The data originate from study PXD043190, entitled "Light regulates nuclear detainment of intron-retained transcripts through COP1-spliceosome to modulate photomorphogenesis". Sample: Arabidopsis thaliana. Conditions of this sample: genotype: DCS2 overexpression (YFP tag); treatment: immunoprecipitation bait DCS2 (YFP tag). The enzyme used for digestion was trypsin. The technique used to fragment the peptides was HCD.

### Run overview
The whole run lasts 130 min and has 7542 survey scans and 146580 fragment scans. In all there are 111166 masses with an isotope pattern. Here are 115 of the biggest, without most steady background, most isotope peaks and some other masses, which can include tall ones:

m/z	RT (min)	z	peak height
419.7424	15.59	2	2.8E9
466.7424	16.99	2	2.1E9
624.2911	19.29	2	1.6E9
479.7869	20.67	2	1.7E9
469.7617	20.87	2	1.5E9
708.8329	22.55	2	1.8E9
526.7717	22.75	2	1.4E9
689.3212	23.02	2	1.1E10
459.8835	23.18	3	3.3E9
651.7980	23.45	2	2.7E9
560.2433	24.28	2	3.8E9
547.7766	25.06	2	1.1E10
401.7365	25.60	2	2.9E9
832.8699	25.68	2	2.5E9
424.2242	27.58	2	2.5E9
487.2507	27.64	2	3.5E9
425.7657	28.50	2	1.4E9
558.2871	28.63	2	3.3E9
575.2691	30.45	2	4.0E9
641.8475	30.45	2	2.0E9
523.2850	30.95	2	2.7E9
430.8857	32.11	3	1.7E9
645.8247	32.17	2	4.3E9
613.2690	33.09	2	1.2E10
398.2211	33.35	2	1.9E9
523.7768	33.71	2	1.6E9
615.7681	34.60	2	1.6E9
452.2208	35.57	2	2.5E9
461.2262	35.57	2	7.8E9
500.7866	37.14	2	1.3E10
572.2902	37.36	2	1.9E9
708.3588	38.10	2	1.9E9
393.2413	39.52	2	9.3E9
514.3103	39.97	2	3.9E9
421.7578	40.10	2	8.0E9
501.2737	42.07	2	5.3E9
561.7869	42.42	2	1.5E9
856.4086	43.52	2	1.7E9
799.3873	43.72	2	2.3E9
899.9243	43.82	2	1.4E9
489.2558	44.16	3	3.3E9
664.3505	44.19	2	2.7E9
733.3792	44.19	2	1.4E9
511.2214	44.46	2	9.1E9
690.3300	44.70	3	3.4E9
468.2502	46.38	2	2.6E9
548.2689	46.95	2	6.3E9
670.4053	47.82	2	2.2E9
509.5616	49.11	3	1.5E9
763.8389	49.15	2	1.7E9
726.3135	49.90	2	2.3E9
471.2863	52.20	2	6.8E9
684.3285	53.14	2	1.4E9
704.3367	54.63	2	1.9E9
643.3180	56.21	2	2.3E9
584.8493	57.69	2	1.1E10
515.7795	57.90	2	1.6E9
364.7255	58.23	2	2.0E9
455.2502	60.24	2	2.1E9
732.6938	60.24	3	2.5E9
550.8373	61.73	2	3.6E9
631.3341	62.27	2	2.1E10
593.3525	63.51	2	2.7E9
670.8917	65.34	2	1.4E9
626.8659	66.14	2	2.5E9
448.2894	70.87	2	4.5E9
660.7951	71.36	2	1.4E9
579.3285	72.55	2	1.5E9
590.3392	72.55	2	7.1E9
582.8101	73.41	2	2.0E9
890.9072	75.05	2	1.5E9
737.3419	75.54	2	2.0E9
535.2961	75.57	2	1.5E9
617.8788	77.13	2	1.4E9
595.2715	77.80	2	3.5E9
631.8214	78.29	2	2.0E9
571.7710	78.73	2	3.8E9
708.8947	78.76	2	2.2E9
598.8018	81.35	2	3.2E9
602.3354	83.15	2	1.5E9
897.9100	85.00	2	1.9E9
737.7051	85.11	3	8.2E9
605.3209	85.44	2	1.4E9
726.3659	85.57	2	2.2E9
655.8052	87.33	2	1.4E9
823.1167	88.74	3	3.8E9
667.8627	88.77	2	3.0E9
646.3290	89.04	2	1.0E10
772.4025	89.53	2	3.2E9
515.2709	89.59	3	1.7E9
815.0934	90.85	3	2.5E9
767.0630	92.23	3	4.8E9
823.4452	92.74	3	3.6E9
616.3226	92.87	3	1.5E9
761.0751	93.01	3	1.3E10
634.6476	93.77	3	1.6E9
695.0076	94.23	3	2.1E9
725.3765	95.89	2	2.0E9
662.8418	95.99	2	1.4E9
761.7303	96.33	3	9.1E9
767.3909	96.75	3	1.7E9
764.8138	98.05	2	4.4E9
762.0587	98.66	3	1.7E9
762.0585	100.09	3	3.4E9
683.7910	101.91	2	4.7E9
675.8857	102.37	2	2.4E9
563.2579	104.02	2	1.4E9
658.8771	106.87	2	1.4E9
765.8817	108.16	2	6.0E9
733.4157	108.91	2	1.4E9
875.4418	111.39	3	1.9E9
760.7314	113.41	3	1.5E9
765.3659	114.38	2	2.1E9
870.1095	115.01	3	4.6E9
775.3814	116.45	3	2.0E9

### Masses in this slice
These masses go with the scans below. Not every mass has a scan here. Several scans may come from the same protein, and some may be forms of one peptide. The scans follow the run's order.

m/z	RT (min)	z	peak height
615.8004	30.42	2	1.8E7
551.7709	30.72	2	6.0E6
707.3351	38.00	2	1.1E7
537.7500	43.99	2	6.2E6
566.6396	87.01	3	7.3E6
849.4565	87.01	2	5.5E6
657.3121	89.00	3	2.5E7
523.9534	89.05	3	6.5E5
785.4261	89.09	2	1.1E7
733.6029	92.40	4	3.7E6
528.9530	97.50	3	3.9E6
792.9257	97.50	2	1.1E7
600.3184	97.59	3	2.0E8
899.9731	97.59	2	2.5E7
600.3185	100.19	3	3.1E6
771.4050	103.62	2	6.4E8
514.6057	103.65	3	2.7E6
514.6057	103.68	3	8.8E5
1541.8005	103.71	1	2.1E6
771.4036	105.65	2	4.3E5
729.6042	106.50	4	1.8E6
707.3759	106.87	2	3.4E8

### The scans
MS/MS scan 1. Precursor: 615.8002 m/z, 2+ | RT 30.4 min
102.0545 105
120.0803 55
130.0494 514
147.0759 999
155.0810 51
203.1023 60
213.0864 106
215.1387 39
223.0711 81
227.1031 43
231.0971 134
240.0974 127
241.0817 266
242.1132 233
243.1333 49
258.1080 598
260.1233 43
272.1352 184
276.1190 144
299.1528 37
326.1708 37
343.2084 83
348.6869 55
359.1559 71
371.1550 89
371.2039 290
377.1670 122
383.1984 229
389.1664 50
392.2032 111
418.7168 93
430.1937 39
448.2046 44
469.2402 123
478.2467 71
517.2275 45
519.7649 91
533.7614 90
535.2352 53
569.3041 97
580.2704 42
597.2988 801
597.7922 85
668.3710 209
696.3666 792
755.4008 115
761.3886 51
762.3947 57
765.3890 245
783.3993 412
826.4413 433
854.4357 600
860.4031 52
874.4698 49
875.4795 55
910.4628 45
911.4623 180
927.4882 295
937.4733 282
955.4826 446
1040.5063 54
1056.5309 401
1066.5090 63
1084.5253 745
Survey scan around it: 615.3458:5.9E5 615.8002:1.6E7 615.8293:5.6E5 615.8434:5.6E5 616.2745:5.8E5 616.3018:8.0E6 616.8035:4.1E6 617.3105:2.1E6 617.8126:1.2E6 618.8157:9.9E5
Sequence: RDVPEVSATEQ
Conf.: 0.99
Protein: DEAD-box ATP-dependent RNA helicase 35 (RH35, Q9LU46)
Ion assignments: 102.0545 (immonium E); 130.0494 (y1-NH3); 147.0759 (y1); 203.1023 (internal TE-CO); 213.0864 (internal TE-H2O); 227.1031 (internal PE); 231.0971 (internal TE); 242.1132 (internal SAT-H2O); 258.1080 (y2-H2O); 260.1233 (internal SAT); 272.1352 (b2); 276.1190 (y2); 299.1528 (b5^2); 326.1708 (internal VPE); 343.2084 (a3); 348.6869 (b6^2); 359.1559 (y3-H2O); 371.2039 (b3); 377.1670 (y3); 383.1984 (b7-H2O^2); 389.1664 (internal SATE); 392.2032 (b7^2); 418.7168 (b8-H2O^2); 430.1937 (y4-H2O); 448.2046 (y4); 469.2402 (b9-H2O^2); 478.2467 (b9^2); 517.2275 (y5-H2O); 533.7614 (b10-H2O^2); 535.2352 (y5); 569.3041 (a5); 580.2704 (b5-NH3); 597.2988 (b5); 668.3710 (a6); 696.3666 (b6); 755.4008 (a7); 765.3890 (b7-H2O); 783.3993 (b7); 826.4413 (a8); 854.4357 (b8); 860.4031 (y8); 927.4882 (a9); 937.4733 (b9-H2O); 955.4826 (b9); 1056.5309 (a10); 1066.5090 (b10-H2O); 1084.5253 (b10)

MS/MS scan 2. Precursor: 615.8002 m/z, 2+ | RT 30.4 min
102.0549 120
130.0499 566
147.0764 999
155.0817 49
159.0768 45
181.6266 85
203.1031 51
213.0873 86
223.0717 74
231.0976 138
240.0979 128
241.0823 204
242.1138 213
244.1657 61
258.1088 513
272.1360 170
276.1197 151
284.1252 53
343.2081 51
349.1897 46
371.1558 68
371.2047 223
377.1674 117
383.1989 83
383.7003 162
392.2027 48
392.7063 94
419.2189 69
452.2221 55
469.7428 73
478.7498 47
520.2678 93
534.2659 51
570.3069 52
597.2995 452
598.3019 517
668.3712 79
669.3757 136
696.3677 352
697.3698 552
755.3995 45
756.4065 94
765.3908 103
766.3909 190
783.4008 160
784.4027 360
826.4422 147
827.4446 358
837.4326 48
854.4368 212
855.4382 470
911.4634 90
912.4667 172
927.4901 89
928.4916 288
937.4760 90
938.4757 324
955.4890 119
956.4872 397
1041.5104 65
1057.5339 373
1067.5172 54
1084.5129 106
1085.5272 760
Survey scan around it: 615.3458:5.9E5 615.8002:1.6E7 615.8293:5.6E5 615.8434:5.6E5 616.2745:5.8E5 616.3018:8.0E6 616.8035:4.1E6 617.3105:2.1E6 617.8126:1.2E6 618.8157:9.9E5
The same precursor as scan 1 and at about the same time. Recurring here: scan 1's b6, b7, b7^2, b8, b9, y1, y2 and y3.
Sequence: RDVPEVSATEQ
Conf.: 0.99
Protein: DEAD-box ATP-dependent RNA helicase 35 (RH35, Q9LU46)
Ion assignments: 102.0549 (immonium E); 130.0499 (y1-NH3); 147.0764 (y1); 258.1088 (y2-H2O); 272.1360 (b2); 276.1197 (y2); 343.2081 (a3); 371.2047 (b3); 377.1674 (y3); 383.1989 (b7-H2O^2); 392.2027 (b7^2); 597.2995 (b5); 668.3712 (a6); 696.3677 (b6); 765.3908 (b7-H2O); 783.4008 (b7); 826.4422 (a8); 854.4368 (b8); 927.4901 (a9); 937.4760 (b9-H2O); 955.4890 (b9)

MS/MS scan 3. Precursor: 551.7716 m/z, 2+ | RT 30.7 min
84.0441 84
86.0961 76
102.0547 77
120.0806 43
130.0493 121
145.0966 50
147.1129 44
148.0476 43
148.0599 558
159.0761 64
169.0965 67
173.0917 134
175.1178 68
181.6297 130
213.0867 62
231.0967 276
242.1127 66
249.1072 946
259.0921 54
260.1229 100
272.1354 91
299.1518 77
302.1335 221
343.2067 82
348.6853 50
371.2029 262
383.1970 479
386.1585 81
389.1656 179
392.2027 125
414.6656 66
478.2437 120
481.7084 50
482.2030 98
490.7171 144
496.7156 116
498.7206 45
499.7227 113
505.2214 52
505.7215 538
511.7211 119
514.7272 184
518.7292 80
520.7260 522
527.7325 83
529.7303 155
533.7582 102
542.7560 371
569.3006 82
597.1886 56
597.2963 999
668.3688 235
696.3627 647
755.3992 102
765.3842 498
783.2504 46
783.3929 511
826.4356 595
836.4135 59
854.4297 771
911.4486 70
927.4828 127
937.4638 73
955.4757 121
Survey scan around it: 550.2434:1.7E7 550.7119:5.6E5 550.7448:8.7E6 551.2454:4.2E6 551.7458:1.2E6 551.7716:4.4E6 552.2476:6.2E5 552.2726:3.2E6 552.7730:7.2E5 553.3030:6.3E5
Relative to scan 1, the neutral mass is about 128.06 Da lighter. The peaks in common include scan 1's b5^2, b6, b6^2, b7, b7^2, b8, b9 and b9^2. Moved by the same mass: scan 1's y2 to 148.0599 (y1 here), y3 to 249.1072 (y2 here).
Sequence: RDVPEVSATE
Conf.: 0.99
Protein: DEAD-box ATP-dependent RNA helicase 35 (RH35, Q9LU46)
Ion assignments: 84.0441 (immonium E-H2O); 102.0547 (immonium E); 130.0493 (y1-H2O); 145.0966 (internal AT-CO); 148.0599 (y1); 159.0761 (internal SA); 173.0917 (internal AT); 231.0967 (y2-H2O); 242.1127 (internal SAT-H2O); 249.1072 (y2); 260.1229 (internal SAT); 272.1354 (b2); 299.1518 (b5^2); 302.1335 (y3-H2O); 343.2067 (a3); 348.6853 (b6^2); 371.2029 (b3); 383.1970 (b7-H2O^2); 389.1656 (y4-H2O); 392.2027 (b7^2); 478.2437 (b9^2); 569.3006 (a5); 597.2963 (b5); 668.3688 (a6); 696.3627 (b6); 755.3992 (a7); 765.3842 (b7-H2O); 783.3929 (b7); 826.4356 (a8); 836.4135 (b8-H2O); 854.4297 (b8); 927.4828 (a9); 937.4638 (b9-H2O); 955.4757 (b9)

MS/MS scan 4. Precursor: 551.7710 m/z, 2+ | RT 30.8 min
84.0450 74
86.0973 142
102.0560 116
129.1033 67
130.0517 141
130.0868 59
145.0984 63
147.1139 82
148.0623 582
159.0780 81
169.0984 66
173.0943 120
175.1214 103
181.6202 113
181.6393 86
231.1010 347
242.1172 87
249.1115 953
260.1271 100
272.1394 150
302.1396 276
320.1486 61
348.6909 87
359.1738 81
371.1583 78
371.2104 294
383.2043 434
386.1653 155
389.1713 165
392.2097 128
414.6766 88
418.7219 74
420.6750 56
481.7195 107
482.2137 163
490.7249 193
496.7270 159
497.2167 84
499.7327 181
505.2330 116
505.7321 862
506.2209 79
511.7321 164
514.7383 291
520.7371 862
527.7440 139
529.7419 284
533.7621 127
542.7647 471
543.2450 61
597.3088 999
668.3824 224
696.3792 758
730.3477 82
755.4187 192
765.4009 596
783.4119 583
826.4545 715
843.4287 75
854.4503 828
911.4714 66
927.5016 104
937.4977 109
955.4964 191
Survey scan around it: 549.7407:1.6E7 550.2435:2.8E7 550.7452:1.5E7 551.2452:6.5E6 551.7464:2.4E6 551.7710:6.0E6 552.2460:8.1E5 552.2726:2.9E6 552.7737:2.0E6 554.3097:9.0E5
Same precursor as scan 3 and at about the same time. Recurring here: that scan's b3, b5, b6, b6^2, b7^2, b9, y1 and y2.
Sequence: RDVPEVSATE
Conf.: 0.99
Protein: DEAD-box ATP-dependent RNA helicase 35 (RH35, Q9LU46)
Ion assignments: 84.0450 (immonium E-H2O); 102.0560 (immonium E); 130.0517 (y1-H2O); 145.0984 (internal AT-CO); 148.0623 (y1); 159.0780 (internal SA); 173.0943 (internal AT); 231.1010 (y2-H2O); 242.1172 (internal SAT-H2O); 249.1115 (y2); 260.1271 (internal SAT); 272.1394 (b2); 302.1396 (y3-H2O); 320.1486 (y3); 348.6909 (b6^2); 371.2104 (b3); 383.2043 (b7-H2O^2); 389.1713 (y4-H2O); 392.2097 (b7^2); 418.7219 (b8-H2O^2); 597.3088 (b5); 668.3824 (a6); 696.3792 (b6); 755.4187 (a7); 765.4009 (b7-H2O); 783.4119 (b7); 826.4545 (a8); 854.4503 (b8); 927.5016 (a9); 937.4977 (b9-H2O); 955.4964 (b9)

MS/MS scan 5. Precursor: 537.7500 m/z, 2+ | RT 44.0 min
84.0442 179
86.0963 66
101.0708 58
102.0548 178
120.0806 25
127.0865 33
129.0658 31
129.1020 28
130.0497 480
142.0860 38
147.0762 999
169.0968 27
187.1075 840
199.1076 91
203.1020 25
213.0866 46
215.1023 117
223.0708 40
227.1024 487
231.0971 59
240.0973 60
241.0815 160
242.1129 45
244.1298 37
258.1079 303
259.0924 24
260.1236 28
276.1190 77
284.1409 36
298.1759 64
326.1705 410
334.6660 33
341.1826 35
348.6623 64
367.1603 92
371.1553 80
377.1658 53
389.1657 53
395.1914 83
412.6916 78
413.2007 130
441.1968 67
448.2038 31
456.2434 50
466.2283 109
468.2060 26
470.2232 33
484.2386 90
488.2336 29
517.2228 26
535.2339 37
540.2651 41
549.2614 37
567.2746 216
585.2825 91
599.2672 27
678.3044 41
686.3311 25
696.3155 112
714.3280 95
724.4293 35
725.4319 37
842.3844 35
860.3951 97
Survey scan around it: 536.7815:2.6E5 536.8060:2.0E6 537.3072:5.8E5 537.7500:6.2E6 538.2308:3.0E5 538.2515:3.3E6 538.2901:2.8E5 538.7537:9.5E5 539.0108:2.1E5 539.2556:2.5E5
Compared with scan 1, this peptide measures about 156.10 Da lighter. Shared peaks include that scan's y1, y2, y3, y4, y5 and y8. Moved by the same mass: that scan's b3 to 215.1023 (b2 here), b5 to 441.1968 (b4 here), b6 to 540.2651 (b5 here).
Sequence: DVPEVSATEQ
Conf.: 0.99
Protein: DEAD-box ATP-dependent RNA helicase 35 (RH35, Q9LU46)
Ion assignments: 84.0442 (immonium E-H2O); 101.0708 (immonium Q); 102.0548 (immonium E); 129.0658 (y1-H2O); 130.0497 (y1-NH3); 147.0762 (y1); 187.1075 (a2); 199.1076 (internal PE-CO); 203.1020 (internal TE-CO); 213.0866 (internal TE-H2O); 215.1023 (b2); 227.1024 (internal PE); 231.0971 (internal TE); 242.1129 (internal SAT-H2O); 258.1079 (y2-H2O); 259.0924 (y2-NH3); 260.1236 (internal SAT); 276.1190 (y2); 326.1705 (internal VPE); 377.1658 (y3); 389.1657 (internal SATE); 413.2007 (a4); 441.1968 (b4); 448.2038 (y4); 484.2386 (internal PEVSA); 517.2228 (y5-H2O); 535.2339 (y5); 540.2651 (b5); 585.2825 (internal PEVSAT); 842.3844 (y8-H2O); 860.3951 (y8)

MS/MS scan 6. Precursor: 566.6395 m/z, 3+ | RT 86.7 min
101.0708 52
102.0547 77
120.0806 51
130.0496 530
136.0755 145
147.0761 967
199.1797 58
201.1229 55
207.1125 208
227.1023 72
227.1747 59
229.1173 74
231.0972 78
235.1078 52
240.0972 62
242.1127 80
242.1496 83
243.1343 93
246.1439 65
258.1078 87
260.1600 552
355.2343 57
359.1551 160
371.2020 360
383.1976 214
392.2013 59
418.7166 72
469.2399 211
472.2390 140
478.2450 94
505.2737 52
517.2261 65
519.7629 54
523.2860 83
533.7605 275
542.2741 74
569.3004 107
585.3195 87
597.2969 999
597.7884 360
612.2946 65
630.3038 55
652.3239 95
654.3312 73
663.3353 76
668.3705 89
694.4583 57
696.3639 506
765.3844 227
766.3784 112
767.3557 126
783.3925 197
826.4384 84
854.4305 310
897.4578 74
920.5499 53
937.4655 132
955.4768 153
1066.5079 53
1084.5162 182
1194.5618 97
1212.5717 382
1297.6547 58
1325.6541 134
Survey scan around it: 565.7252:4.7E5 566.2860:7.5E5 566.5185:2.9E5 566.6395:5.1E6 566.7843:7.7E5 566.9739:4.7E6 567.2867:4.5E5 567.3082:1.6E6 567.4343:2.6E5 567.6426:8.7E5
Against scan 1, the neutral mass is about 467.31 Da heavier. The peaks in common include scan 1's b6, b7, b7^2, b8, b9, b9^2, b10 and y1.
Sequence: RDVPEVSATEQIILQ
Conf.: 0.99
Protein: DEAD-box ATP-dependent RNA helicase 35 (RH35, Q9LU46)
Ion assignments: 101.0708 (immonium Q); 102.0547 (immonium E); 130.0496 (y1-NH3); 147.0761 (y1); 199.1797 (internal II-CO); 201.1229 (internal EV-CO); 227.1023 (internal PE); 227.1747 (internal II); 229.1173 (internal EV); 231.0972 (internal TE); 240.0972 (internal EQ-H2O); 242.1496 (y2-H2O); 243.1343 (y2-NH3); 258.1078 (internal EQ); 260.1600 (y2); 355.2343 (y3-H2O); 359.1551 (internal TEQ); 371.2020 (b3); 383.1976 (b7-H2O^2); 392.2013 (b7^2); 418.7166 (b8-H2O^2); 469.2399 (b9-H2O^2); 472.2390 (internal TEQI); 478.2450 (b9^2); 533.7605 (b10-H2O^2); 569.3004 (a5); 597.2969 (b5); 597.7884 (b11-H2O^2); 654.3312 (b12-H2O^2); 663.3353 (b12^2); 668.3705 (a6); 696.3639 (b6); 765.3844 (b7-H2O); 766.3784 (b7-NH3); 783.3925 (b7); 826.4384 (a8); 854.4305 (b8); 937.4655 (b9-H2O); 955.4768 (b9); 1066.5079 (b10-H2O); 1084.5162 (b10); 1194.5618 (b11-H2O); 1212.5717 (b11); 1325.6541 (b12)

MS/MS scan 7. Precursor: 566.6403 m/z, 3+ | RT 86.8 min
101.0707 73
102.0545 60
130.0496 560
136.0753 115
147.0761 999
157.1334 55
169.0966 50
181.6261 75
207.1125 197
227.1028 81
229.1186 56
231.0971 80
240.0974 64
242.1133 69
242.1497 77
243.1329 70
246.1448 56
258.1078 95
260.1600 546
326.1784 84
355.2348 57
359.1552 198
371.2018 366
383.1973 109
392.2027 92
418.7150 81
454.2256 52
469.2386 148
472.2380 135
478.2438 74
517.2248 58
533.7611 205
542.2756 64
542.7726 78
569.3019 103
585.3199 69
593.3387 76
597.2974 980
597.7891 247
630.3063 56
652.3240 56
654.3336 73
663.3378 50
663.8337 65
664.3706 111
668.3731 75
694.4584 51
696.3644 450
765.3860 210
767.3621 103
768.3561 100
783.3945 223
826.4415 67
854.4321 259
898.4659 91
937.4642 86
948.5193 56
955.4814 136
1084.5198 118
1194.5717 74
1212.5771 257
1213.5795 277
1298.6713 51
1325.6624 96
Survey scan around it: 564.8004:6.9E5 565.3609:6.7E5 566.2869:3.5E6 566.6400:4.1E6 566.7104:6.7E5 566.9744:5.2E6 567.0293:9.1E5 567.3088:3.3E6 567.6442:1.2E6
Same precursor as scan 6 and at about the same time. The peaks in common include scan 6's b9, b9^2, b10, b11, b12, b12^2, y1 and y2.
Sequence: RDVPEVSATEQIILQ
Conf.: 0.99
Protein: DEAD-box ATP-dependent RNA helicase 35 (RH35, Q9LU46)
Ion assignments: 101.0707 (immonium Q); 102.0545 (immonium E); 130.0496 (y1-NH3); 147.0761 (y1); 227.1028 (internal PE); 229.1186 (internal EV); 231.0971 (internal TE); 240.0974 (internal EQ-H2O); 242.1497 (y2-H2O); 243.1329 (y2-NH3); 258.1078 (internal EQ); 260.1600 (y2); 355.2348 (y3-H2O); 359.1552 (internal TEQ); 371.2018 (b3); 383.1973 (b7-H2O^2); 392.2027 (b7^2); 418.7150 (b8-H2O^2); 469.2386 (b9-H2O^2); 472.2380 (internal TEQI); 478.2438 (b9^2); 533.7611 (b10-H2O^2); 569.3019 (a5); 597.2974 (b5); 597.7891 (b11-H2O^2); 654.3336 (b12-H2O^2); 663.3378 (b12^2); 663.8337 (b12^2 13C); 668.3731 (a6); 696.3644 (b6); 765.3860 (b7-H2O); 783.3945 (b7); 826.4415 (a8); 854.4321 (b8); 937.4642 (b9-H2O); 955.4814 (b9); 1084.5198 (b10); 1194.5717 (b11-H2O); 1212.5771 (b11); 1213.5795 (b11 13C); 1325.6624 (b12)

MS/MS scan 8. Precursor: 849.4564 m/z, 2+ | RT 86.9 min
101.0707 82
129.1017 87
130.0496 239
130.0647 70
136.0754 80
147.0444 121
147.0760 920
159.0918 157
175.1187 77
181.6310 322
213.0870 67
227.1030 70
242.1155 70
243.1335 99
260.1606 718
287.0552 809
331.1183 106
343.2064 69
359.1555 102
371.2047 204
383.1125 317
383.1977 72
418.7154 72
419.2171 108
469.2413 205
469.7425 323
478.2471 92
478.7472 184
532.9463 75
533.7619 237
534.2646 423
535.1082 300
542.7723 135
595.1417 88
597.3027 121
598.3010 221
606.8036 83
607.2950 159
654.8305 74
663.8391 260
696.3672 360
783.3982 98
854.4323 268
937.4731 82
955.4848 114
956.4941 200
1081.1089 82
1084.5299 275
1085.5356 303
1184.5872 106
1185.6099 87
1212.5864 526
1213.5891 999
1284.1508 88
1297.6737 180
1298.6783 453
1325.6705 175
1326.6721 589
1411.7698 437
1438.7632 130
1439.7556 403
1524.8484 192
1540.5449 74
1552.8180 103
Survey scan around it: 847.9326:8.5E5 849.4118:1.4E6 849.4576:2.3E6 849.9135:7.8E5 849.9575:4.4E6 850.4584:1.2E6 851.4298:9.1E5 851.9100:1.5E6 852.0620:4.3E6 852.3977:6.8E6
Same neutral mass as scan 7, in a different charge state and at about the same time. The peaks in common include scan 7's b8, b9, b9^2, b10, b11, b12, y1 and y2.
Sequence: RDVPEVSATEQIILQ
Conf.: 0.99
Protein: DEAD-box ATP-dependent RNA helicase 35 (RH35, Q9LU46)
Ion assignments: 101.0707 (immonium Q); 130.0496 (y1-NH3); 147.0760 (y1); 243.1335 (y2-NH3); 260.1606 (y2); 343.2064 (a3); 359.1555 (internal TEQ); 371.2047 (b3); 383.1977 (b7-H2O^2); 418.7154 (b8-H2O^2); 469.2413 (b9-H2O^2); 478.2471 (b9^2); 533.7619 (b10-H2O^2); 542.7723 (b10^2); 597.3027 (b5); 606.8036 (b11^2); 654.8305 (b12-NH3^2); 696.3672 (b6); 783.3982 (b7); 854.4323 (b8); 937.4731 (b9-H2O); 955.4848 (b9); 1084.5299 (b10); 1085.5356 (b10 13C); 1184.5872 (a11); 1212.5864 (b11); 1297.6737 (a12); 1325.6705 (b12); 1438.7632 (b13)

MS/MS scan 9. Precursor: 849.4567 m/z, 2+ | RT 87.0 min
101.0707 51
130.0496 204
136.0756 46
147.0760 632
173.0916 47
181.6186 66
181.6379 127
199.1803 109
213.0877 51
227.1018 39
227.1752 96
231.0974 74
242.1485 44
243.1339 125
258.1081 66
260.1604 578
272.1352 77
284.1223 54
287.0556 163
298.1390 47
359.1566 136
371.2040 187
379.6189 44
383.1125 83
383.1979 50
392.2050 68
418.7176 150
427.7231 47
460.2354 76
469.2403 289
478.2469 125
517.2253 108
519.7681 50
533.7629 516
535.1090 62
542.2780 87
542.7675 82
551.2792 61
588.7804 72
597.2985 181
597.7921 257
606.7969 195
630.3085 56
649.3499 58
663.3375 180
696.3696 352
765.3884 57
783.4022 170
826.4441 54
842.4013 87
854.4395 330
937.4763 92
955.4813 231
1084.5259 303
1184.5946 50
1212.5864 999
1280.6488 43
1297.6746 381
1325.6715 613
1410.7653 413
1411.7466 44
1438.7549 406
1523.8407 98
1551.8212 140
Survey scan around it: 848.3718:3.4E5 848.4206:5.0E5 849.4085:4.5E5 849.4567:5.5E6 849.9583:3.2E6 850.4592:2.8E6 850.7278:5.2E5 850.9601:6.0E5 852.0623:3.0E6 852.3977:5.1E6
The same neutral mass as scan 7, at another charge and at about the same time. Recurring here: that scan's b9, b9^2, b10, b11, b12, b12^2, y1 and y2.
Sequence: RDVPEVSATEQIILQ
Conf.: 0.99
Protein: DEAD-box ATP-dependent RNA helicase 35 (RH35, Q9LU46)
Ion assignments: 101.0707 (immonium Q); 130.0496 (y1-NH3); 147.0760 (y1); 173.0916 (internal AT); 199.1803 (internal II-CO); 213.0877 (internal TE-H2O); 227.1018 (internal PE); 227.1752 (internal II); 231.0974 (internal TE); 242.1485 (y2-H2O); 243.1339 (y2-NH3); 258.1081 (internal EQ); 260.1604 (y2); 272.1352 (b2); 359.1566 (internal TEQ); 371.2040 (b3); 383.1979 (b7-H2O^2); 392.2050 (b7^2); 418.7176 (b8-H2O^2); 427.7231 (b8^2); 469.2403 (b9-H2O^2); 478.2469 (b9^2); 533.7629 (b10-H2O^2); 542.7675 (b10^2); 597.2985 (b5); 597.7921 (b11-H2O^2); 606.7969 (b11^2); 663.3375 (b12^2); 696.3696 (b6); 765.3884 (b7-H2O); 783.4022 (b7); 826.4441 (a8); 854.4395 (b8); 937.4763 (b9-H2O); 955.4813 (b9); 1084.5259 (b10); 1184.5946 (a11); 1212.5864 (b11); 1297.6746 (a12); 1325.6715 (b12); 1410.7653 (a13); 1438.7549 (b13); 1523.8407 (a14); 1551.8212 (b14)

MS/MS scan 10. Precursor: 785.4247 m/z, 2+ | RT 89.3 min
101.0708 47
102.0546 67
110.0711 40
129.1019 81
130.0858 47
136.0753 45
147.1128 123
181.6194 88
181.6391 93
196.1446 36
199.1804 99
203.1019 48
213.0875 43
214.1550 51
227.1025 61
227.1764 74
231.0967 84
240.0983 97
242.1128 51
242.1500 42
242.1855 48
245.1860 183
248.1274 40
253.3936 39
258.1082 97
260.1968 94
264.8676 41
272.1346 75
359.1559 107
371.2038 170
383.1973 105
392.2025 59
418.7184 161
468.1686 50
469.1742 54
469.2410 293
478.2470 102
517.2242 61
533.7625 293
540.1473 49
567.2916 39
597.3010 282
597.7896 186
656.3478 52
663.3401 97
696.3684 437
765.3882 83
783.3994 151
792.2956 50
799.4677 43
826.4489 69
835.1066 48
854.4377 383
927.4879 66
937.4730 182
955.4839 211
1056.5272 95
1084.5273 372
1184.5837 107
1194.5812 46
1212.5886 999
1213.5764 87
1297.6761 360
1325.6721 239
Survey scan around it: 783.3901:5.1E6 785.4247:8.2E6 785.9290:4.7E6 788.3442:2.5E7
Compared with scan 6, this peptide measures about 128.06 Da lighter. Shared peaks include scan 6's b7^2, b8, b9, b9^2, b10, b11, b12 and b12^2.
Sequence: RDVPEVSATEQIIL
Conf.: 0.99
Protein: DEAD-box ATP-dependent RNA helicase 35 (RH35, Q9LU46)
Ion assignments: 101.0708 (immonium Q); 102.0546 (immonium E); 203.1019 (internal TE-CO); 213.0875 (internal TE-H2O); 214.1550 (internal QI-CO); 227.1025 (internal PE); 227.1764 (y2-H2O); 231.0967 (internal TE); 240.0983 (internal EQ-H2O); 242.1500 (internal QI); 245.1860 (y2); 258.1082 (internal EQ); 272.1346 (b2); 359.1559 (internal TEQ); 371.2038 (b3); 383.1973 (b7-H2O^2); 392.2025 (b7^2); 418.7184 (b8-H2O^2); 469.2410 (b9-H2O^2); 478.2470 (b9^2); 533.7625 (b10-H2O^2); 597.3010 (b5); 597.7896 (b11-H2O^2); 663.3401 (b12^2); 696.3684 (b6); 765.3882 (b7-H2O); 783.3994 (b7); 854.4377 (b8); 927.4879 (a9); 937.4730 (b9-H2O); 955.4839 (b9); 1056.5272 (a10); 1084.5273 (b10); 1184.5837 (a11); 1194.5812 (b11-H2O); 1212.5886 (b11); 1297.6761 (a12); 1325.6721 (b12)

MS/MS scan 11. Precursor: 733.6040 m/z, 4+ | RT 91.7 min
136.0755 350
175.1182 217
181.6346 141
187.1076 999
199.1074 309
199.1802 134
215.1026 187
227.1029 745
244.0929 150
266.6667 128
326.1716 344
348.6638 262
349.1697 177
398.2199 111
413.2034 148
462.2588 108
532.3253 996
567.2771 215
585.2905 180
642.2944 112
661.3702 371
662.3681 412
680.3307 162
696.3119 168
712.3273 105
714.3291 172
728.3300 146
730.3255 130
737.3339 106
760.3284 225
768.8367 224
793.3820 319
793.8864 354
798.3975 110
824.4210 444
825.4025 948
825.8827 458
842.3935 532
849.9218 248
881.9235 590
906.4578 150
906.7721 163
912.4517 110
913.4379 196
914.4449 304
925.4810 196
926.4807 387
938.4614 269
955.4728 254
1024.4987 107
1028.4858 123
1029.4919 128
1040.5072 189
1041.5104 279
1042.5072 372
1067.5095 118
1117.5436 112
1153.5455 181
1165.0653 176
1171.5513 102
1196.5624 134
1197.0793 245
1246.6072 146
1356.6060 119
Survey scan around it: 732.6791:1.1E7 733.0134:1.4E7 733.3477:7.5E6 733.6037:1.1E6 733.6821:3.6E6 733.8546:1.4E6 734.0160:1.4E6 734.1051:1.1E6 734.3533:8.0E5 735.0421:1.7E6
Sequence: DVPEVSATEQIILQEKEM[Oxidation]M[Oxidation]EHLSDK
Conf.: 0.90
Protein: DEAD-box ATP-dependent RNA helicase 35 (RH35, Q9LU46)
Ion assignments: 187.1076 (a2); 215.1026 (b2); 326.1716 (internal VPE); 349.1697 (y3); 413.2034 (internal PEVS); 462.2588 (y4); 585.2905 (internal PEVSAT); 680.3307 (b7-H2O); 760.3284 (y12-NH3^2); 768.8367 (y12^2); 849.9218 (y14-CH4SO^2); 881.9235 (y14^2); 906.4578 (y15-CH4SO^2); 938.4614 (y15^2); 955.4728 (b17^2); 1117.5436 (y18^2); 1196.5624 (y20^2)
Apparently also in the isolation window: LFHDESLANEDTYEPFLR, charge 3, m/z 732.68; its peaks: 175.1182 (y1); 398.2199 (b3); 532.3253 (y4); 661.3702 (y5); 913.4379 (b8); 925.4810 (y7); 1040.5072 (y8)

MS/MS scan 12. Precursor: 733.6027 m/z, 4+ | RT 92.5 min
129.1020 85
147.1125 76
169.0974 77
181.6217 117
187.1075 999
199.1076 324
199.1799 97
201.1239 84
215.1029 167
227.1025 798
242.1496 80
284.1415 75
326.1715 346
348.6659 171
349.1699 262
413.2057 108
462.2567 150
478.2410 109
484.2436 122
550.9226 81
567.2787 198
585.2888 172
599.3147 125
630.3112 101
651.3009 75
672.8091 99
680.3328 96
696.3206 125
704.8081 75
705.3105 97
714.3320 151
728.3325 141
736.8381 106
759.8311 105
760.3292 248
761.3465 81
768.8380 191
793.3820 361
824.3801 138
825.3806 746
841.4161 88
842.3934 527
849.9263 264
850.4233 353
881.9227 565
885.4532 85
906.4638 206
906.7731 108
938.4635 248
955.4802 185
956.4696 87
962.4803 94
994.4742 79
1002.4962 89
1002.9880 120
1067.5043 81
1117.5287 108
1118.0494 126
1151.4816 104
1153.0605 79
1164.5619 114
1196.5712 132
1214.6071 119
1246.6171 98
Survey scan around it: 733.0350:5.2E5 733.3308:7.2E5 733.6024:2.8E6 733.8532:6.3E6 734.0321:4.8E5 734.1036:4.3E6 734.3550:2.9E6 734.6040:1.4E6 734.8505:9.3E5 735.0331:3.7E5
The same precursor as scan 11. Recurring here: scan 11's b2, y3, y4, y12^2, y14^2, y15^2, y18^2 and y20^2.
Sequence: DVPEVSATEQIILQEKEM[Oxidation]M[Oxidation]EHLSDK
Conf.: 0.99
Protein: DEAD-box ATP-dependent RNA helicase 35 (RH35, Q9LU46)
Ion assignments: 129.1020 (y1-H2O); 147.1125 (y1); 187.1075 (a2); 199.1076 (internal PE-CO); 201.1239 (internal LS); 215.1029 (b2); 227.1025 (internal PE); 242.1496 (internal QI); 326.1715 (internal VPE); 349.1699 (y3); 413.2057 (internal PEVS); 462.2567 (y4); 484.2436 (internal PEVSA); 585.2888 (internal PEVSAT); 599.3147 (y5); 672.8091 (y11-CH4SO^2); 704.8081 (y11^2); 705.3105 (y11^2 13C); 736.8381 (y12-CH4SO^2); 759.8311 (y12-H2O^2); 760.3292 (y12-NH3^2); 768.8380 (y12^2); 793.3820 (y13-CH4SO^2); 825.3806 (y13^2); 849.9263 (y14-CH4SO^2); 850.4233 (y14-CH4SO^2 13C); 881.9227 (y14^2); 906.4638 (y15-CH4SO^2); 938.4635 (y15^2); 1002.4962 (y16^2); 1117.5287 (y18^2); 1151.4816 (y9); 1153.0605 (y19^2); 1196.5712 (y20^2)

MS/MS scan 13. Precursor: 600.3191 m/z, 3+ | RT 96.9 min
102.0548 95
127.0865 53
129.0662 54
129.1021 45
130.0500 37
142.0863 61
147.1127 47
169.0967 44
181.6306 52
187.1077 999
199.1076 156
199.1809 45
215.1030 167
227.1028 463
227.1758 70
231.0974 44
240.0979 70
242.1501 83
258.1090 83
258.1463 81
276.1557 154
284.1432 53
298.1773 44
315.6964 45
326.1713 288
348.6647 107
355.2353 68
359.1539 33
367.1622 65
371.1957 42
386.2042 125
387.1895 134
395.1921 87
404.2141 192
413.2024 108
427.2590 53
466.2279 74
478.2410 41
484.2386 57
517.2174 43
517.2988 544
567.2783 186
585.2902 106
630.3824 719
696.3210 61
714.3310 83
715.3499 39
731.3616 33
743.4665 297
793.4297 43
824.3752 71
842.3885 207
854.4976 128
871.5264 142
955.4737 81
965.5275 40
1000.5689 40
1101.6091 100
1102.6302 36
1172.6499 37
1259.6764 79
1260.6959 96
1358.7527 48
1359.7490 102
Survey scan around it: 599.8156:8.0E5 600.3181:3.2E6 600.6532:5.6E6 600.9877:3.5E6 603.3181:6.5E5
Relative to scan 5, the neutral mass is about 724.45 Da heavier. Recurring here: that scan's b2. Shifted by that mass: that scan's y1 to 871.5264 (y7 here), y2 to 1000.5689 (y8 here), y3 to 1101.6091 (y9 here), y4 to 1172.6499 (y10 here), y5 to 1259.6764 (y11 here).
Sequence: DVPEVSATEQIILQEK
Conf.: 0.99
Protein: DEAD-box ATP-dependent RNA helicase 35 (RH35, Q9LU46)
Ion assignments: 102.0548 (immonium E); 129.1021 (y1-H2O); 147.1127 (y1); 187.1077 (a2); 199.1076 (internal PE-CO); 199.1809 (internal II-CO); 215.1030 (b2); 227.1028 (internal PE); 227.1758 (internal II); 231.0974 (internal TE); 240.0979 (internal EQ-H2O); 242.1501 (internal QI); 258.1090 (internal EQ); 258.1463 (y2-H2O); 276.1557 (y2); 315.6964 (y5^2); 326.1713 (internal VPE); 355.2353 (internal QII); 359.1539 (internal TEQ); 371.1957 (internal EQI); 386.2042 (y3-H2O); 387.1895 (y3-NH3); 404.2141 (y3); 413.2024 (internal PEVS); 427.2590 (y7-H2O^2); 484.2386 (internal PEVSA); 517.2988 (y4); 585.2902 (internal PEVSAT); 630.3824 (y5); 743.4665 (y6); 854.4976 (y7-NH3); 871.5264 (y7); 1000.5689 (y8); 1101.6091 (y9); 1172.6499 (y10); 1259.6764 (y11); 1358.7527 (y12)

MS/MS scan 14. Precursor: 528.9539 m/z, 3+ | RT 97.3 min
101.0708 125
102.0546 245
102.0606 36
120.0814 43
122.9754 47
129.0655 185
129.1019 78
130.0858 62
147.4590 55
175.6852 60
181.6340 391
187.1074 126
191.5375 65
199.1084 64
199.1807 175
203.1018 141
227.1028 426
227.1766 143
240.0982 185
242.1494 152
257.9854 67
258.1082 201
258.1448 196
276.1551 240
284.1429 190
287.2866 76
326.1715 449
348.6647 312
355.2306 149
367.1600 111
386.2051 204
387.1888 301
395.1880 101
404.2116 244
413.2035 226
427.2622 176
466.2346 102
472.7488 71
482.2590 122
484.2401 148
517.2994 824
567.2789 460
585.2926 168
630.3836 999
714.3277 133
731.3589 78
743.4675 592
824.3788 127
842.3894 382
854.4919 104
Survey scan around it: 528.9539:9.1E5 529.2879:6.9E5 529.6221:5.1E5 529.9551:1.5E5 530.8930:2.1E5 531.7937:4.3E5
Against scan 13, the neutral mass is about 214.10 Da lighter. Recurring here: that scan's y2, y3, y4, y5 and y6.
Sequence: PEVSATEQIILQEK
Conf.: 0.99
Protein: DEAD-box ATP-dependent RNA helicase 35 (RH35, Q9LU46)
Ion assignments: 101.0708 (immonium Q); 102.0546 (immonium E); 129.1019 (y1-H2O); 130.0858 (y1-NH3); 187.1074 (internal VS); 199.1084 (a2); 199.1807 (internal II-CO); 227.1028 (b2); 227.1766 (internal II); 240.0982 (internal EQ-H2O); 242.1494 (internal QI); 258.1082 (internal EQ); 258.1448 (y2-H2O); 276.1551 (y2); 326.1715 (b3); 386.2051 (y3-H2O); 387.1888 (y3-NH3); 404.2116 (y3); 413.2035 (b4); 427.2622 (y7-H2O^2); 466.2346 (b5-H2O); 484.2401 (b5); 517.2994 (y4); 567.2789 (b6-H2O); 585.2926 (b6); 630.3836 (y5); 714.3277 (b7); 743.4675 (y6); 824.3788 (b8-H2O); 842.3894 (b8); 854.4919 (y7-NH3)

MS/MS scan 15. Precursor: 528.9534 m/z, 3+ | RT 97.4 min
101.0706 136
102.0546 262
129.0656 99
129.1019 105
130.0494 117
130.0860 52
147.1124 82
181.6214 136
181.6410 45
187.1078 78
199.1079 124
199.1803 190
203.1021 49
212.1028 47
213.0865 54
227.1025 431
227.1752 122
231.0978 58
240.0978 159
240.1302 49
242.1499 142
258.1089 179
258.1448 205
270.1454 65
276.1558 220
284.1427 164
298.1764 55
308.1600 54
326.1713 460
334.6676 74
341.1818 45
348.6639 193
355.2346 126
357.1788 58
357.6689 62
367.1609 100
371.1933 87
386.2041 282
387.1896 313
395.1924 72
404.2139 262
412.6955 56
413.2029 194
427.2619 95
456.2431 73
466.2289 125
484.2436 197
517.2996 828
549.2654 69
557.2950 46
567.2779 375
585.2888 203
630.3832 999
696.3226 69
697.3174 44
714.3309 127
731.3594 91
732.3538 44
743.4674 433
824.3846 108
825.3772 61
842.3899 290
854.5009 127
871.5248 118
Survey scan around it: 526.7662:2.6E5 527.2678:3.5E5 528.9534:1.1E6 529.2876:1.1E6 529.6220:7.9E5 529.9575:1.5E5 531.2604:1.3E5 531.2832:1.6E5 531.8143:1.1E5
Same precursor as scan 14 and at about the same time. The peaks in common include scan 14's b6, b7, b8, y2, y3, y4, y5 and y6.
Sequence: PEVSATEQIILQEK
Conf.: 0.99
Protein: DEAD-box ATP-dependent RNA helicase 35 (RH35, Q9LU46)
Ion assignments: 101.0706 (immonium Q); 102.0546 (immonium E); 129.1019 (y1-H2O); 130.0860 (y1-NH3); 147.1124 (y1); 187.1078 (internal VS); 199.1079 (a2); 199.1803 (internal II-CO); 203.1021 (internal TE-CO); 213.0865 (internal TE-H2O); 227.1025 (b2); 227.1752 (internal II); 231.0978 (internal TE); 240.0978 (internal EQ-H2O); 242.1499 (internal QI); 258.1089 (internal EQ); 258.1448 (y2-H2O); 276.1558 (y2); 298.1764 (a3); 308.1600 (b3-H2O); 326.1713 (b3); 355.2346 (internal QII); 371.1933 (internal EQI); 386.2041 (y3-H2O); 387.1896 (y3-NH3); 395.1924 (b4-H2O); 404.2139 (y3); 413.2029 (b4); 427.2619 (y7-H2O^2); 456.2431 (a5); 466.2289 (b5-H2O); 484.2436 (b5); 517.2996 (y4); 557.2950 (a6); 567.2779 (b6-H2O); 585.2888 (b6); 630.3832 (y5); 696.3226 (b7-H2O); 714.3309 (b7); 743.4674 (y6); 824.3846 (b8-H2O); 842.3899 (b8); 854.5009 (y7-NH3); 871.5248 (y7)

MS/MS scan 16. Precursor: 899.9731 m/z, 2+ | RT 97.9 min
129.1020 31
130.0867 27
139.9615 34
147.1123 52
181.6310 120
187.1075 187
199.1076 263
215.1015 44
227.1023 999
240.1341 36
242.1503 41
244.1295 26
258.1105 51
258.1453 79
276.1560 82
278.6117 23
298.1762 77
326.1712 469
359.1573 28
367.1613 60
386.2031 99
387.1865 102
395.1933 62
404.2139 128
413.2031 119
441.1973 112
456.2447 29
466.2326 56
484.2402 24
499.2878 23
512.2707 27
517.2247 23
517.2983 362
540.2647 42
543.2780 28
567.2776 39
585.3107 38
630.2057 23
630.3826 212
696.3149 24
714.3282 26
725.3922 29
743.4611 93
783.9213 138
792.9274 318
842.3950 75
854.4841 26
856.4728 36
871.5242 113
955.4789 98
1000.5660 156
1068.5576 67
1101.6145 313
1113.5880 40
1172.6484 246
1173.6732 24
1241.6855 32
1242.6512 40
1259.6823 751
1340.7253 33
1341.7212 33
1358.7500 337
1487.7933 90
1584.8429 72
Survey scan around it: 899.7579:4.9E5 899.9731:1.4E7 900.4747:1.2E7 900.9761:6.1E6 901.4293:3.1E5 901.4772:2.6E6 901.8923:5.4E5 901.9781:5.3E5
The same neutral mass as scan 13, at another charge. Shared peaks include that scan's y5, y6, y7, y8, y9, y10, y11 and y12.
Sequence: DVPEVSATEQIILQEK
Conf.: 0.99
Protein: DEAD-box ATP-dependent RNA helicase 35 (RH35, Q9LU46)
Ion assignments: 129.1020 (y1-H2O); 130.0867 (y1-NH3); 147.1123 (y1); 187.1075 (a2); 199.1076 (internal PE-CO); 215.1015 (b2); 227.1023 (internal PE); 242.1503 (internal QI); 258.1105 (internal EQ); 258.1453 (y2-H2O); 276.1560 (y2); 326.1712 (internal VPE); 359.1573 (internal TEQ); 386.2031 (y3-H2O); 387.1865 (y3-NH3); 404.2139 (y3); 413.2031 (a4); 441.1973 (b4); 484.2402 (internal PEVSA); 499.2878 (y4-H2O); 512.2707 (a5); 517.2983 (y4); 540.2647 (b5); 630.3826 (y5); 743.4611 (y6); 783.9213 (y14-H2O^2); 792.9274 (y14^2); 871.5242 (y7); 1000.5660 (y8); 1101.6145 (y9); 1172.6484 (y10); 1242.6512 (y11-NH3); 1259.6823 (y11); 1341.7212 (y12-NH3); 1358.7500 (y12); 1487.7933 (y13); 1584.8429 (y14)

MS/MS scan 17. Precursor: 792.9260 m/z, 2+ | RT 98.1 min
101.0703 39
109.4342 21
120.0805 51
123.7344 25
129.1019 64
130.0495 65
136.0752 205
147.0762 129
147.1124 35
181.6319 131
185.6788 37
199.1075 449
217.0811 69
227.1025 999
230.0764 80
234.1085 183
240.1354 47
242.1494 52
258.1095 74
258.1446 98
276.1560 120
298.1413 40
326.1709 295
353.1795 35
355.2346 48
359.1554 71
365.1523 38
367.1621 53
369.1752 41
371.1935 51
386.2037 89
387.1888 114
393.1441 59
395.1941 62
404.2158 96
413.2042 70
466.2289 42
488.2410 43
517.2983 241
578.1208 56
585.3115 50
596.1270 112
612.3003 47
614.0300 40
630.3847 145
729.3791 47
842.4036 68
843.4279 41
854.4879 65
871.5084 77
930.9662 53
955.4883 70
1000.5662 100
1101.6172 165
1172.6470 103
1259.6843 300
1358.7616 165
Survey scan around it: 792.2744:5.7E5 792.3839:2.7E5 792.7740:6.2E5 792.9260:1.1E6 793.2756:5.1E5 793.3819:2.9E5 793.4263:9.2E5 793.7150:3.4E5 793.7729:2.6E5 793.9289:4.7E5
Same neutral mass as scan 15, at another charge. Shared peaks include scan 15's b3, b4, b8, y1, y2, y3, y4 and y5.
Sequence: PEVSATEQIILQEK
Conf.: 0.99
Protein: DEAD-box ATP-dependent RNA helicase 35 (RH35, Q9LU46)
Ion assignments: 101.0703 (immonium Q); 129.1019 (y1-H2O); 147.1124 (y1); 199.1075 (a2); 227.1025 (b2); 242.1494 (internal QI); 258.1095 (internal EQ); 258.1446 (y2-H2O); 276.1560 (y2); 326.1709 (b3); 353.1795 (internal EQI-H2O); 355.2346 (internal QII); 359.1554 (internal TEQ); 371.1935 (internal EQI); 386.2037 (y3-H2O); 387.1888 (y3-NH3); 395.1941 (b4-H2O); 404.2158 (y3); 413.2042 (b4); 466.2289 (b5-H2O); 517.2983 (y4); 630.3847 (y5); 842.4036 (b8); 854.4879 (y7-NH3); 955.4883 (b9); 1000.5662 (y8); 1101.6172 (y9); 1172.6470 (y10); 1259.6843 (y11); 1358.7616 (y12)

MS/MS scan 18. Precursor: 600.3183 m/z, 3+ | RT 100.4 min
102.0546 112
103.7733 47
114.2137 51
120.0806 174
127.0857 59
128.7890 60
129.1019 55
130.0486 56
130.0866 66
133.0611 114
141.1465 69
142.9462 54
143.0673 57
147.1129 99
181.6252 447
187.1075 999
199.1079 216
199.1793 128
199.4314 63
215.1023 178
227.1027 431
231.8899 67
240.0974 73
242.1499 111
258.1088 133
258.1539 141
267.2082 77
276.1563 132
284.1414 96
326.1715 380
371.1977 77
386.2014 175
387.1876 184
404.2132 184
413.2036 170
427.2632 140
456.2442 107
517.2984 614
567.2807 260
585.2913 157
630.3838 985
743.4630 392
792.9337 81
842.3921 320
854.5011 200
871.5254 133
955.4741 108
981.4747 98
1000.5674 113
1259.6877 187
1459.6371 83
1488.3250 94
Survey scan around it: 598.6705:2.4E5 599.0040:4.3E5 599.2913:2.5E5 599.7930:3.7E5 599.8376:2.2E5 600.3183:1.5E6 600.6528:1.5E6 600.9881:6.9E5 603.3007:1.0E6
Same neutral mass as scan 16, at another charge, but 3 min later. Recurring here: scan 16's y3, y4, y5, y6, y7, y8, y11 and y14^2.
Sequence: DVPEVSATEQIILQEK
Conf.: 0.99
Protein: DEAD-box ATP-dependent RNA helicase 35 (RH35, Q9LU46)
Ion assignments: 102.0546 (immonium E); 129.1019 (y1-H2O); 130.0866 (y1-NH3); 147.1129 (y1); 187.1075 (a2); 199.1079 (internal PE-CO); 215.1023 (b2); 227.1027 (internal PE); 240.0974 (internal EQ-H2O); 242.1499 (internal QI); 258.1088 (internal EQ); 276.1563 (y2); 326.1715 (internal VPE); 386.2014 (y3-H2O); 387.1876 (y3-NH3); 404.2132 (y3); 413.2036 (internal PEVS); 427.2632 (y7-H2O^2); 517.2984 (y4); 585.2913 (internal PEVSAT); 630.3838 (y5); 743.4630 (y6); 792.9337 (y14^2); 854.5011 (y7-NH3); 871.5254 (y7); 1000.5674 (y8); 1259.6877 (y11)

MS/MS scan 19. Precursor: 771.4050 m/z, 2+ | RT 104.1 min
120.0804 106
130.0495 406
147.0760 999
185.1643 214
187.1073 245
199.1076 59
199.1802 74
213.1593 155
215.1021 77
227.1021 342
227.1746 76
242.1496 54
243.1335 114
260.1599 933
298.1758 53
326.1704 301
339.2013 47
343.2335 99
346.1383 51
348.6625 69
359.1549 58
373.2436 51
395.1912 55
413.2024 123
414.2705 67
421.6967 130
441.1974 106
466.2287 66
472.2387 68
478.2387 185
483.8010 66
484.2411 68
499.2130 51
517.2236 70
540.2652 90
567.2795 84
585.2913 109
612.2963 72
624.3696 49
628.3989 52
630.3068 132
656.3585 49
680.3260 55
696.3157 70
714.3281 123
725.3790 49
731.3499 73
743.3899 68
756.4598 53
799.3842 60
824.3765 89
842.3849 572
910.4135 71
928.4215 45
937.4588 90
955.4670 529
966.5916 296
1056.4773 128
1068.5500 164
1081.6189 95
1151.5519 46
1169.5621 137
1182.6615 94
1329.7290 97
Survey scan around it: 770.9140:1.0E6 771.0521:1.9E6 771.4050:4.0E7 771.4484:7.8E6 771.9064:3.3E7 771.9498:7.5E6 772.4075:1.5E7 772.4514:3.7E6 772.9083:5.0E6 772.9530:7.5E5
Relative to scan 6, the neutral mass is about 156.10 Da lighter. Shared peaks include that scan's y1 and y2. Shifted by that mass: scan 6's b3 to 215.1021 (b2 here), b5 to 441.1974 (b4 here), b6 to 540.2652 (b5 here), b9 to 799.3842 (b8 here), b10 to 928.4215 (b9 here).
Sequence: DVPEVSATEQIILQ
Conf.: 0.99
Protein: DEAD-box ATP-dependent RNA helicase 35 (RH35, Q9LU46)
Ion assignments: 130.0495 (y1-NH3); 147.0760 (y1); 187.1073 (a2); 215.1021 (b2); 242.1496 (y2-H2O); 243.1335 (y2-NH3); 260.1599 (y2); 326.1704 (internal VPE); 359.1549 (internal TEQ); 373.2436 (y3); 413.2024 (a4); 441.1974 (b4); 472.2387 (internal TEQI); 484.2411 (internal PEVSA); 540.2652 (b5); 680.3260 (b7-H2O); 799.3842 (b8); 910.4135 (b9-H2O); 928.4215 (b9); 1056.4773 (b10); 1151.5519 (b11-H2O); 1169.5621 (b11)

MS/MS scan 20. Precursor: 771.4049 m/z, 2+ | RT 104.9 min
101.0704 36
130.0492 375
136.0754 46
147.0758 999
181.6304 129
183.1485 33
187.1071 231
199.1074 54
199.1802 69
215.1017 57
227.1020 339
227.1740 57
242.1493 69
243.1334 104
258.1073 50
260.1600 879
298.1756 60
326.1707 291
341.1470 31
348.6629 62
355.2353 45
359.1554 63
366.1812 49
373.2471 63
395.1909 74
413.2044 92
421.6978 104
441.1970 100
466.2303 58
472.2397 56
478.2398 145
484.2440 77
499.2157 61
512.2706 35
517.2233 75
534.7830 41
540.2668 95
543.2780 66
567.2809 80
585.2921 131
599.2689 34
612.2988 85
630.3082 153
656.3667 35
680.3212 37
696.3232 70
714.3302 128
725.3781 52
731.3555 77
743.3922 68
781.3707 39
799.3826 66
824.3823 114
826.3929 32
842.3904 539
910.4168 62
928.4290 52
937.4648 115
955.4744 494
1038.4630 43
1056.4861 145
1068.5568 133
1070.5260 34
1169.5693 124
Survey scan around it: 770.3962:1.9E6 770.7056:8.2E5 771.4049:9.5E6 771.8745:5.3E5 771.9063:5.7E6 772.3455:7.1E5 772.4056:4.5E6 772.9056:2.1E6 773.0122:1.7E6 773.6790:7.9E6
The same precursor as scan 19. Shared peaks include scan 19's b5, b8, b9, b10, b11, y1, y2 and y3.
Sequence: DVPEVSATEQIILQ
Conf.: 0.99
Protein: DEAD-box ATP-dependent RNA helicase 35 (RH35, Q9LU46)
Ion assignments: 101.0704 (immonium Q); 130.0492 (y1-NH3); 147.0758 (y1); 187.1071 (a2); 199.1074 (internal PE-CO); 199.1802 (internal II-CO); 215.1017 (b2); 227.1020 (internal PE); 227.1740 (internal II); 242.1493 (y2-H2O); 243.1334 (y2-NH3); 258.1073 (internal EQ); 260.1600 (y2); 326.1707 (internal VPE); 341.1470 (internal TEQ-H2O); 355.2353 (y3-H2O); 359.1554 (internal TEQ); 373.2471 (y3); 413.2044 (a4); 441.1970 (b4); 472.2397 (internal TEQI); 484.2440 (internal PEVSA); 512.2706 (a5); 540.2668 (b5); 585.2921 (internal PEVSAT); 680.3212 (b7-H2O); 781.3707 (b8-H2O); 799.3826 (b8); 910.4168 (b9-H2O); 928.4290 (b9); 1038.4630 (b10-H2O); 1056.4861 (b10); 1169.5693 (b11)

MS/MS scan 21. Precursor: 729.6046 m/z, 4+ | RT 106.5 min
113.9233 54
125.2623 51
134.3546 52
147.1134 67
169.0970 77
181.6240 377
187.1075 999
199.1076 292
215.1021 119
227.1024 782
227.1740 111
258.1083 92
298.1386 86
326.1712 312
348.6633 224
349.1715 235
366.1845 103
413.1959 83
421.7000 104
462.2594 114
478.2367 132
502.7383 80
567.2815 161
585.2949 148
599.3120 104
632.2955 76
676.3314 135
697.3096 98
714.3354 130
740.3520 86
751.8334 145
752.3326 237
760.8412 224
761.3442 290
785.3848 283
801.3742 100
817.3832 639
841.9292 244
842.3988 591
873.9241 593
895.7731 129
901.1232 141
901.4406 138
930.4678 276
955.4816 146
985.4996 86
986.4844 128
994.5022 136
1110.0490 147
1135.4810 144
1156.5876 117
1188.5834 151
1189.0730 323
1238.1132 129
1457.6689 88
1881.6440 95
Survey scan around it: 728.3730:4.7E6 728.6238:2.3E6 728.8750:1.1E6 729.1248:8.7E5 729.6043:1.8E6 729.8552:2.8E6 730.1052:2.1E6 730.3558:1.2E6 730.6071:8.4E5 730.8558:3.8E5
Against scan 12, the neutral mass is about 15.99 Da lighter. Recurring here: scan 12's b2, y1, y3, y4 and y5. Shifted by that mass, divided by the ion's charge: scan 12's y9 to 1135.4810, y12^2 to 760.8412, y13^2 to 817.3832, y14^2 to 873.9241, y15^2 to 930.4678.
Sequence: DVPEVSATEQIILQEKEMM[Oxidation]EHLSDK
Conf.: 0.60
Other possibilities: DVPEVSATEQIILQEKEM[Oxidation]MEHLSDK (0.40)
The fragments leave the site open.
Protein: DEAD-box ATP-dependent RNA helicase 35 (RH35, Q9LU46)
Ion assignments (first sequence): 147.1134 (y1); 187.1075 (a2); 199.1076 (internal PE-CO); 215.1021 (b2); 227.1024 (internal PE); 227.1740 (internal II); 258.1083 (internal EQ); 326.1712 (internal VPE); 349.1715 (y3); 462.2594 (y4); 599.3120 (y5); 632.2955 (y10^2); 751.8334 (y12-H2O^2); 752.3326 (y12-NH3^2); 760.8412 (y12^2); 761.3442 (y12^2 13C); 785.3848 (y13-CH4SO^2); 817.3832 (y13^2); 841.9292 (y14-CH4SO^2); 873.9241 (y14^2); 901.1232 (y23^3); 930.4678 (y15^2); 955.4816 (b17^2); 985.4996 (y16-H2O^2); 994.5022 (y16^2); 1135.4810 (y9); 1188.5834 (y20^2); 1238.1132 (y21^2)

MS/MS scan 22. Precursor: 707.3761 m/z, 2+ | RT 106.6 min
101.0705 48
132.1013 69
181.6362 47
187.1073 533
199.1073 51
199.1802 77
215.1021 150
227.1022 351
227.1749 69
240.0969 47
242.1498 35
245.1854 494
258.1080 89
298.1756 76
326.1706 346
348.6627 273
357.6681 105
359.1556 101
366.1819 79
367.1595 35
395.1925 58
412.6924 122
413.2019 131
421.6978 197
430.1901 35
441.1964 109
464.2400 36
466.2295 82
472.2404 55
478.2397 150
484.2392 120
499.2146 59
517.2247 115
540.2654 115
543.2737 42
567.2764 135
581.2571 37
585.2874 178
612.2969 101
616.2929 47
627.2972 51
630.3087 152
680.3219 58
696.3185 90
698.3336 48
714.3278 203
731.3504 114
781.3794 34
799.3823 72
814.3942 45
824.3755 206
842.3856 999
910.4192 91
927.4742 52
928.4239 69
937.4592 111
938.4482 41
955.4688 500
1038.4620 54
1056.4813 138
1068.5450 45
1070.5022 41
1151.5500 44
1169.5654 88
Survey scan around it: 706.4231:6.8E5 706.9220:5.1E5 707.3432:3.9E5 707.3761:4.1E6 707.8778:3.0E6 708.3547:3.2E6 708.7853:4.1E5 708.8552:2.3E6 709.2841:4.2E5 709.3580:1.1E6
Against scan 20, the neutral mass is about 128.06 Da lighter. Recurring here: that scan's b2, b4, b5, b8, b9, b10 and b11. Shifted by that mass: scan 20's y2 to 132.1013 (y1 here), y3 to 245.1854 (y2 here).
Sequence: DVPEVSATEQIIL
Conf.: 0.99
Protein: DEAD-box ATP-dependent RNA helicase 35 (RH35, Q9LU46)
Ion assignments: 101.0705 (immonium Q); 132.1013 (y1); 187.1073 (a2); 215.1021 (b2); 227.1749 (y2-H2O); 245.1854 (y2); 326.1706 (internal VPE); 359.1556 (internal TEQ); 413.2019 (a4); 430.1901 (internal ATEQ); 441.1964 (b4); 472.2404 (internal TEQI); 484.2392 (internal PEVSA); 540.2654 (b5); 585.2874 (internal PEVSAT); 627.2972 (b6); 680.3219 (b7-H2O); 698.3336 (b7); 799.3823 (b8); 910.4192 (b9-H2O); 928.4239 (b9); 1038.4620 (b10-H2O); 1056.4813 (b10); 1151.5500 (b11-H2O); 1169.5654 (b11)

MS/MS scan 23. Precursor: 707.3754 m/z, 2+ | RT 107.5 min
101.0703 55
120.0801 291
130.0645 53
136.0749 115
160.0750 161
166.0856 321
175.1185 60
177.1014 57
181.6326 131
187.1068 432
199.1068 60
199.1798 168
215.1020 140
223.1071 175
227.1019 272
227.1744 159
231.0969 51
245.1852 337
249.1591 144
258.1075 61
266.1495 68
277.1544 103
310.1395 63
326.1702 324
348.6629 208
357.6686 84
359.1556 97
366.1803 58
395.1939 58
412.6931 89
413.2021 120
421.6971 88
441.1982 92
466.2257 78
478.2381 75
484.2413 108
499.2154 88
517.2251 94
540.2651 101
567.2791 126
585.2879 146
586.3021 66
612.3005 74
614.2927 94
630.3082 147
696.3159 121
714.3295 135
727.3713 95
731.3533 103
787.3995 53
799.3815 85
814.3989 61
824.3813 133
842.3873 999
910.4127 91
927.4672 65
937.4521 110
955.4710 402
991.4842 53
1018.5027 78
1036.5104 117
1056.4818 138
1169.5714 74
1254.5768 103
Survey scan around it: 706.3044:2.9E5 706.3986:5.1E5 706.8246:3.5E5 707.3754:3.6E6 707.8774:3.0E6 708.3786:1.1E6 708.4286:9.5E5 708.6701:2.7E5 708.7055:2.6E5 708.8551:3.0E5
The same precursor as scan 22. The peaks in common include that scan's b2, b4, b5, b8, b10, b11 and y2.
Sequence: DVPEVSATEQIIL
Conf.: 0.90
Protein: DEAD-box ATP-dependent RNA helicase 35 (RH35, Q9LU46)
Ion assignments: 101.0703 (immonium Q); 187.1068 (a2); 215.1020 (b2); 227.1744 (y2-H2O); 245.1852 (y2); 413.2021 (a4); 441.1982 (b4); 540.2651 (b5); 799.3815 (b8); 910.4127 (b9-H2O); 1056.4818 (b10); 1169.5714 (b11)

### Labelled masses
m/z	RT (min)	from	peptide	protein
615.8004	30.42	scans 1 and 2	RDVPEVSATEQ	RH35
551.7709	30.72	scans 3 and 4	RDVPEVSATE	RH35
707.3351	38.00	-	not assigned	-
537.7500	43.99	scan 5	DVPEVSATEQ	RH35
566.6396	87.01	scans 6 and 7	RDVPEVSATEQIILQ	RH35
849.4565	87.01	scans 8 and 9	RDVPEVSATEQIILQ	RH35
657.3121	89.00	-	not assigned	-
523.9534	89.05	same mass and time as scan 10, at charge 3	RDVPEVSATEQIIL	RH35
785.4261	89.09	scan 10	RDVPEVSATEQIIL	RH35
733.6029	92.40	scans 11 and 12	DVPEVSATEQIILQEKEM[Oxidation]M[Oxidation]EHLSDK	RH35
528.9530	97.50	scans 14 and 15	PEVSATEQIILQEK	RH35
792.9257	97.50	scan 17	PEVSATEQIILQEK	RH35
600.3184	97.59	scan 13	DVPEVSATEQIILQEK	RH35
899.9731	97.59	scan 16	DVPEVSATEQIILQEK	RH35
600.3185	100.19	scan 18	DVPEVSATEQIILQEK	RH35
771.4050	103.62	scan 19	DVPEVSATEQIILQ	RH35
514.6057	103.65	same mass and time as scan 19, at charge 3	DVPEVSATEQIILQ	RH35
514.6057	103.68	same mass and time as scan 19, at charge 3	DVPEVSATEQIILQ	RH35
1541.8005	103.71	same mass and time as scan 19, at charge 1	DVPEVSATEQIILQ	RH35
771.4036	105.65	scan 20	DVPEVSATEQIILQ	RH35
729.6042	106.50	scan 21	DVPEVSATEQIILQEKEMM[Oxidation]EHLSDK (site uncertain)	RH35
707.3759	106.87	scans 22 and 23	DVPEVSATEQIIL	RH35

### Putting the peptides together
- Scans 1, 2, 3, 4, 5, 6, 7, 8, 9, 10, 11, 12, 13, 14, 15, 16, 17, 18, 19, 20, 21, 22 and 23: 10 peptides of DEAD-box ATP-dependent RNA helicase 35 (RH35, Q9LU46). These scans cover residues 63-88 of its 591 residues.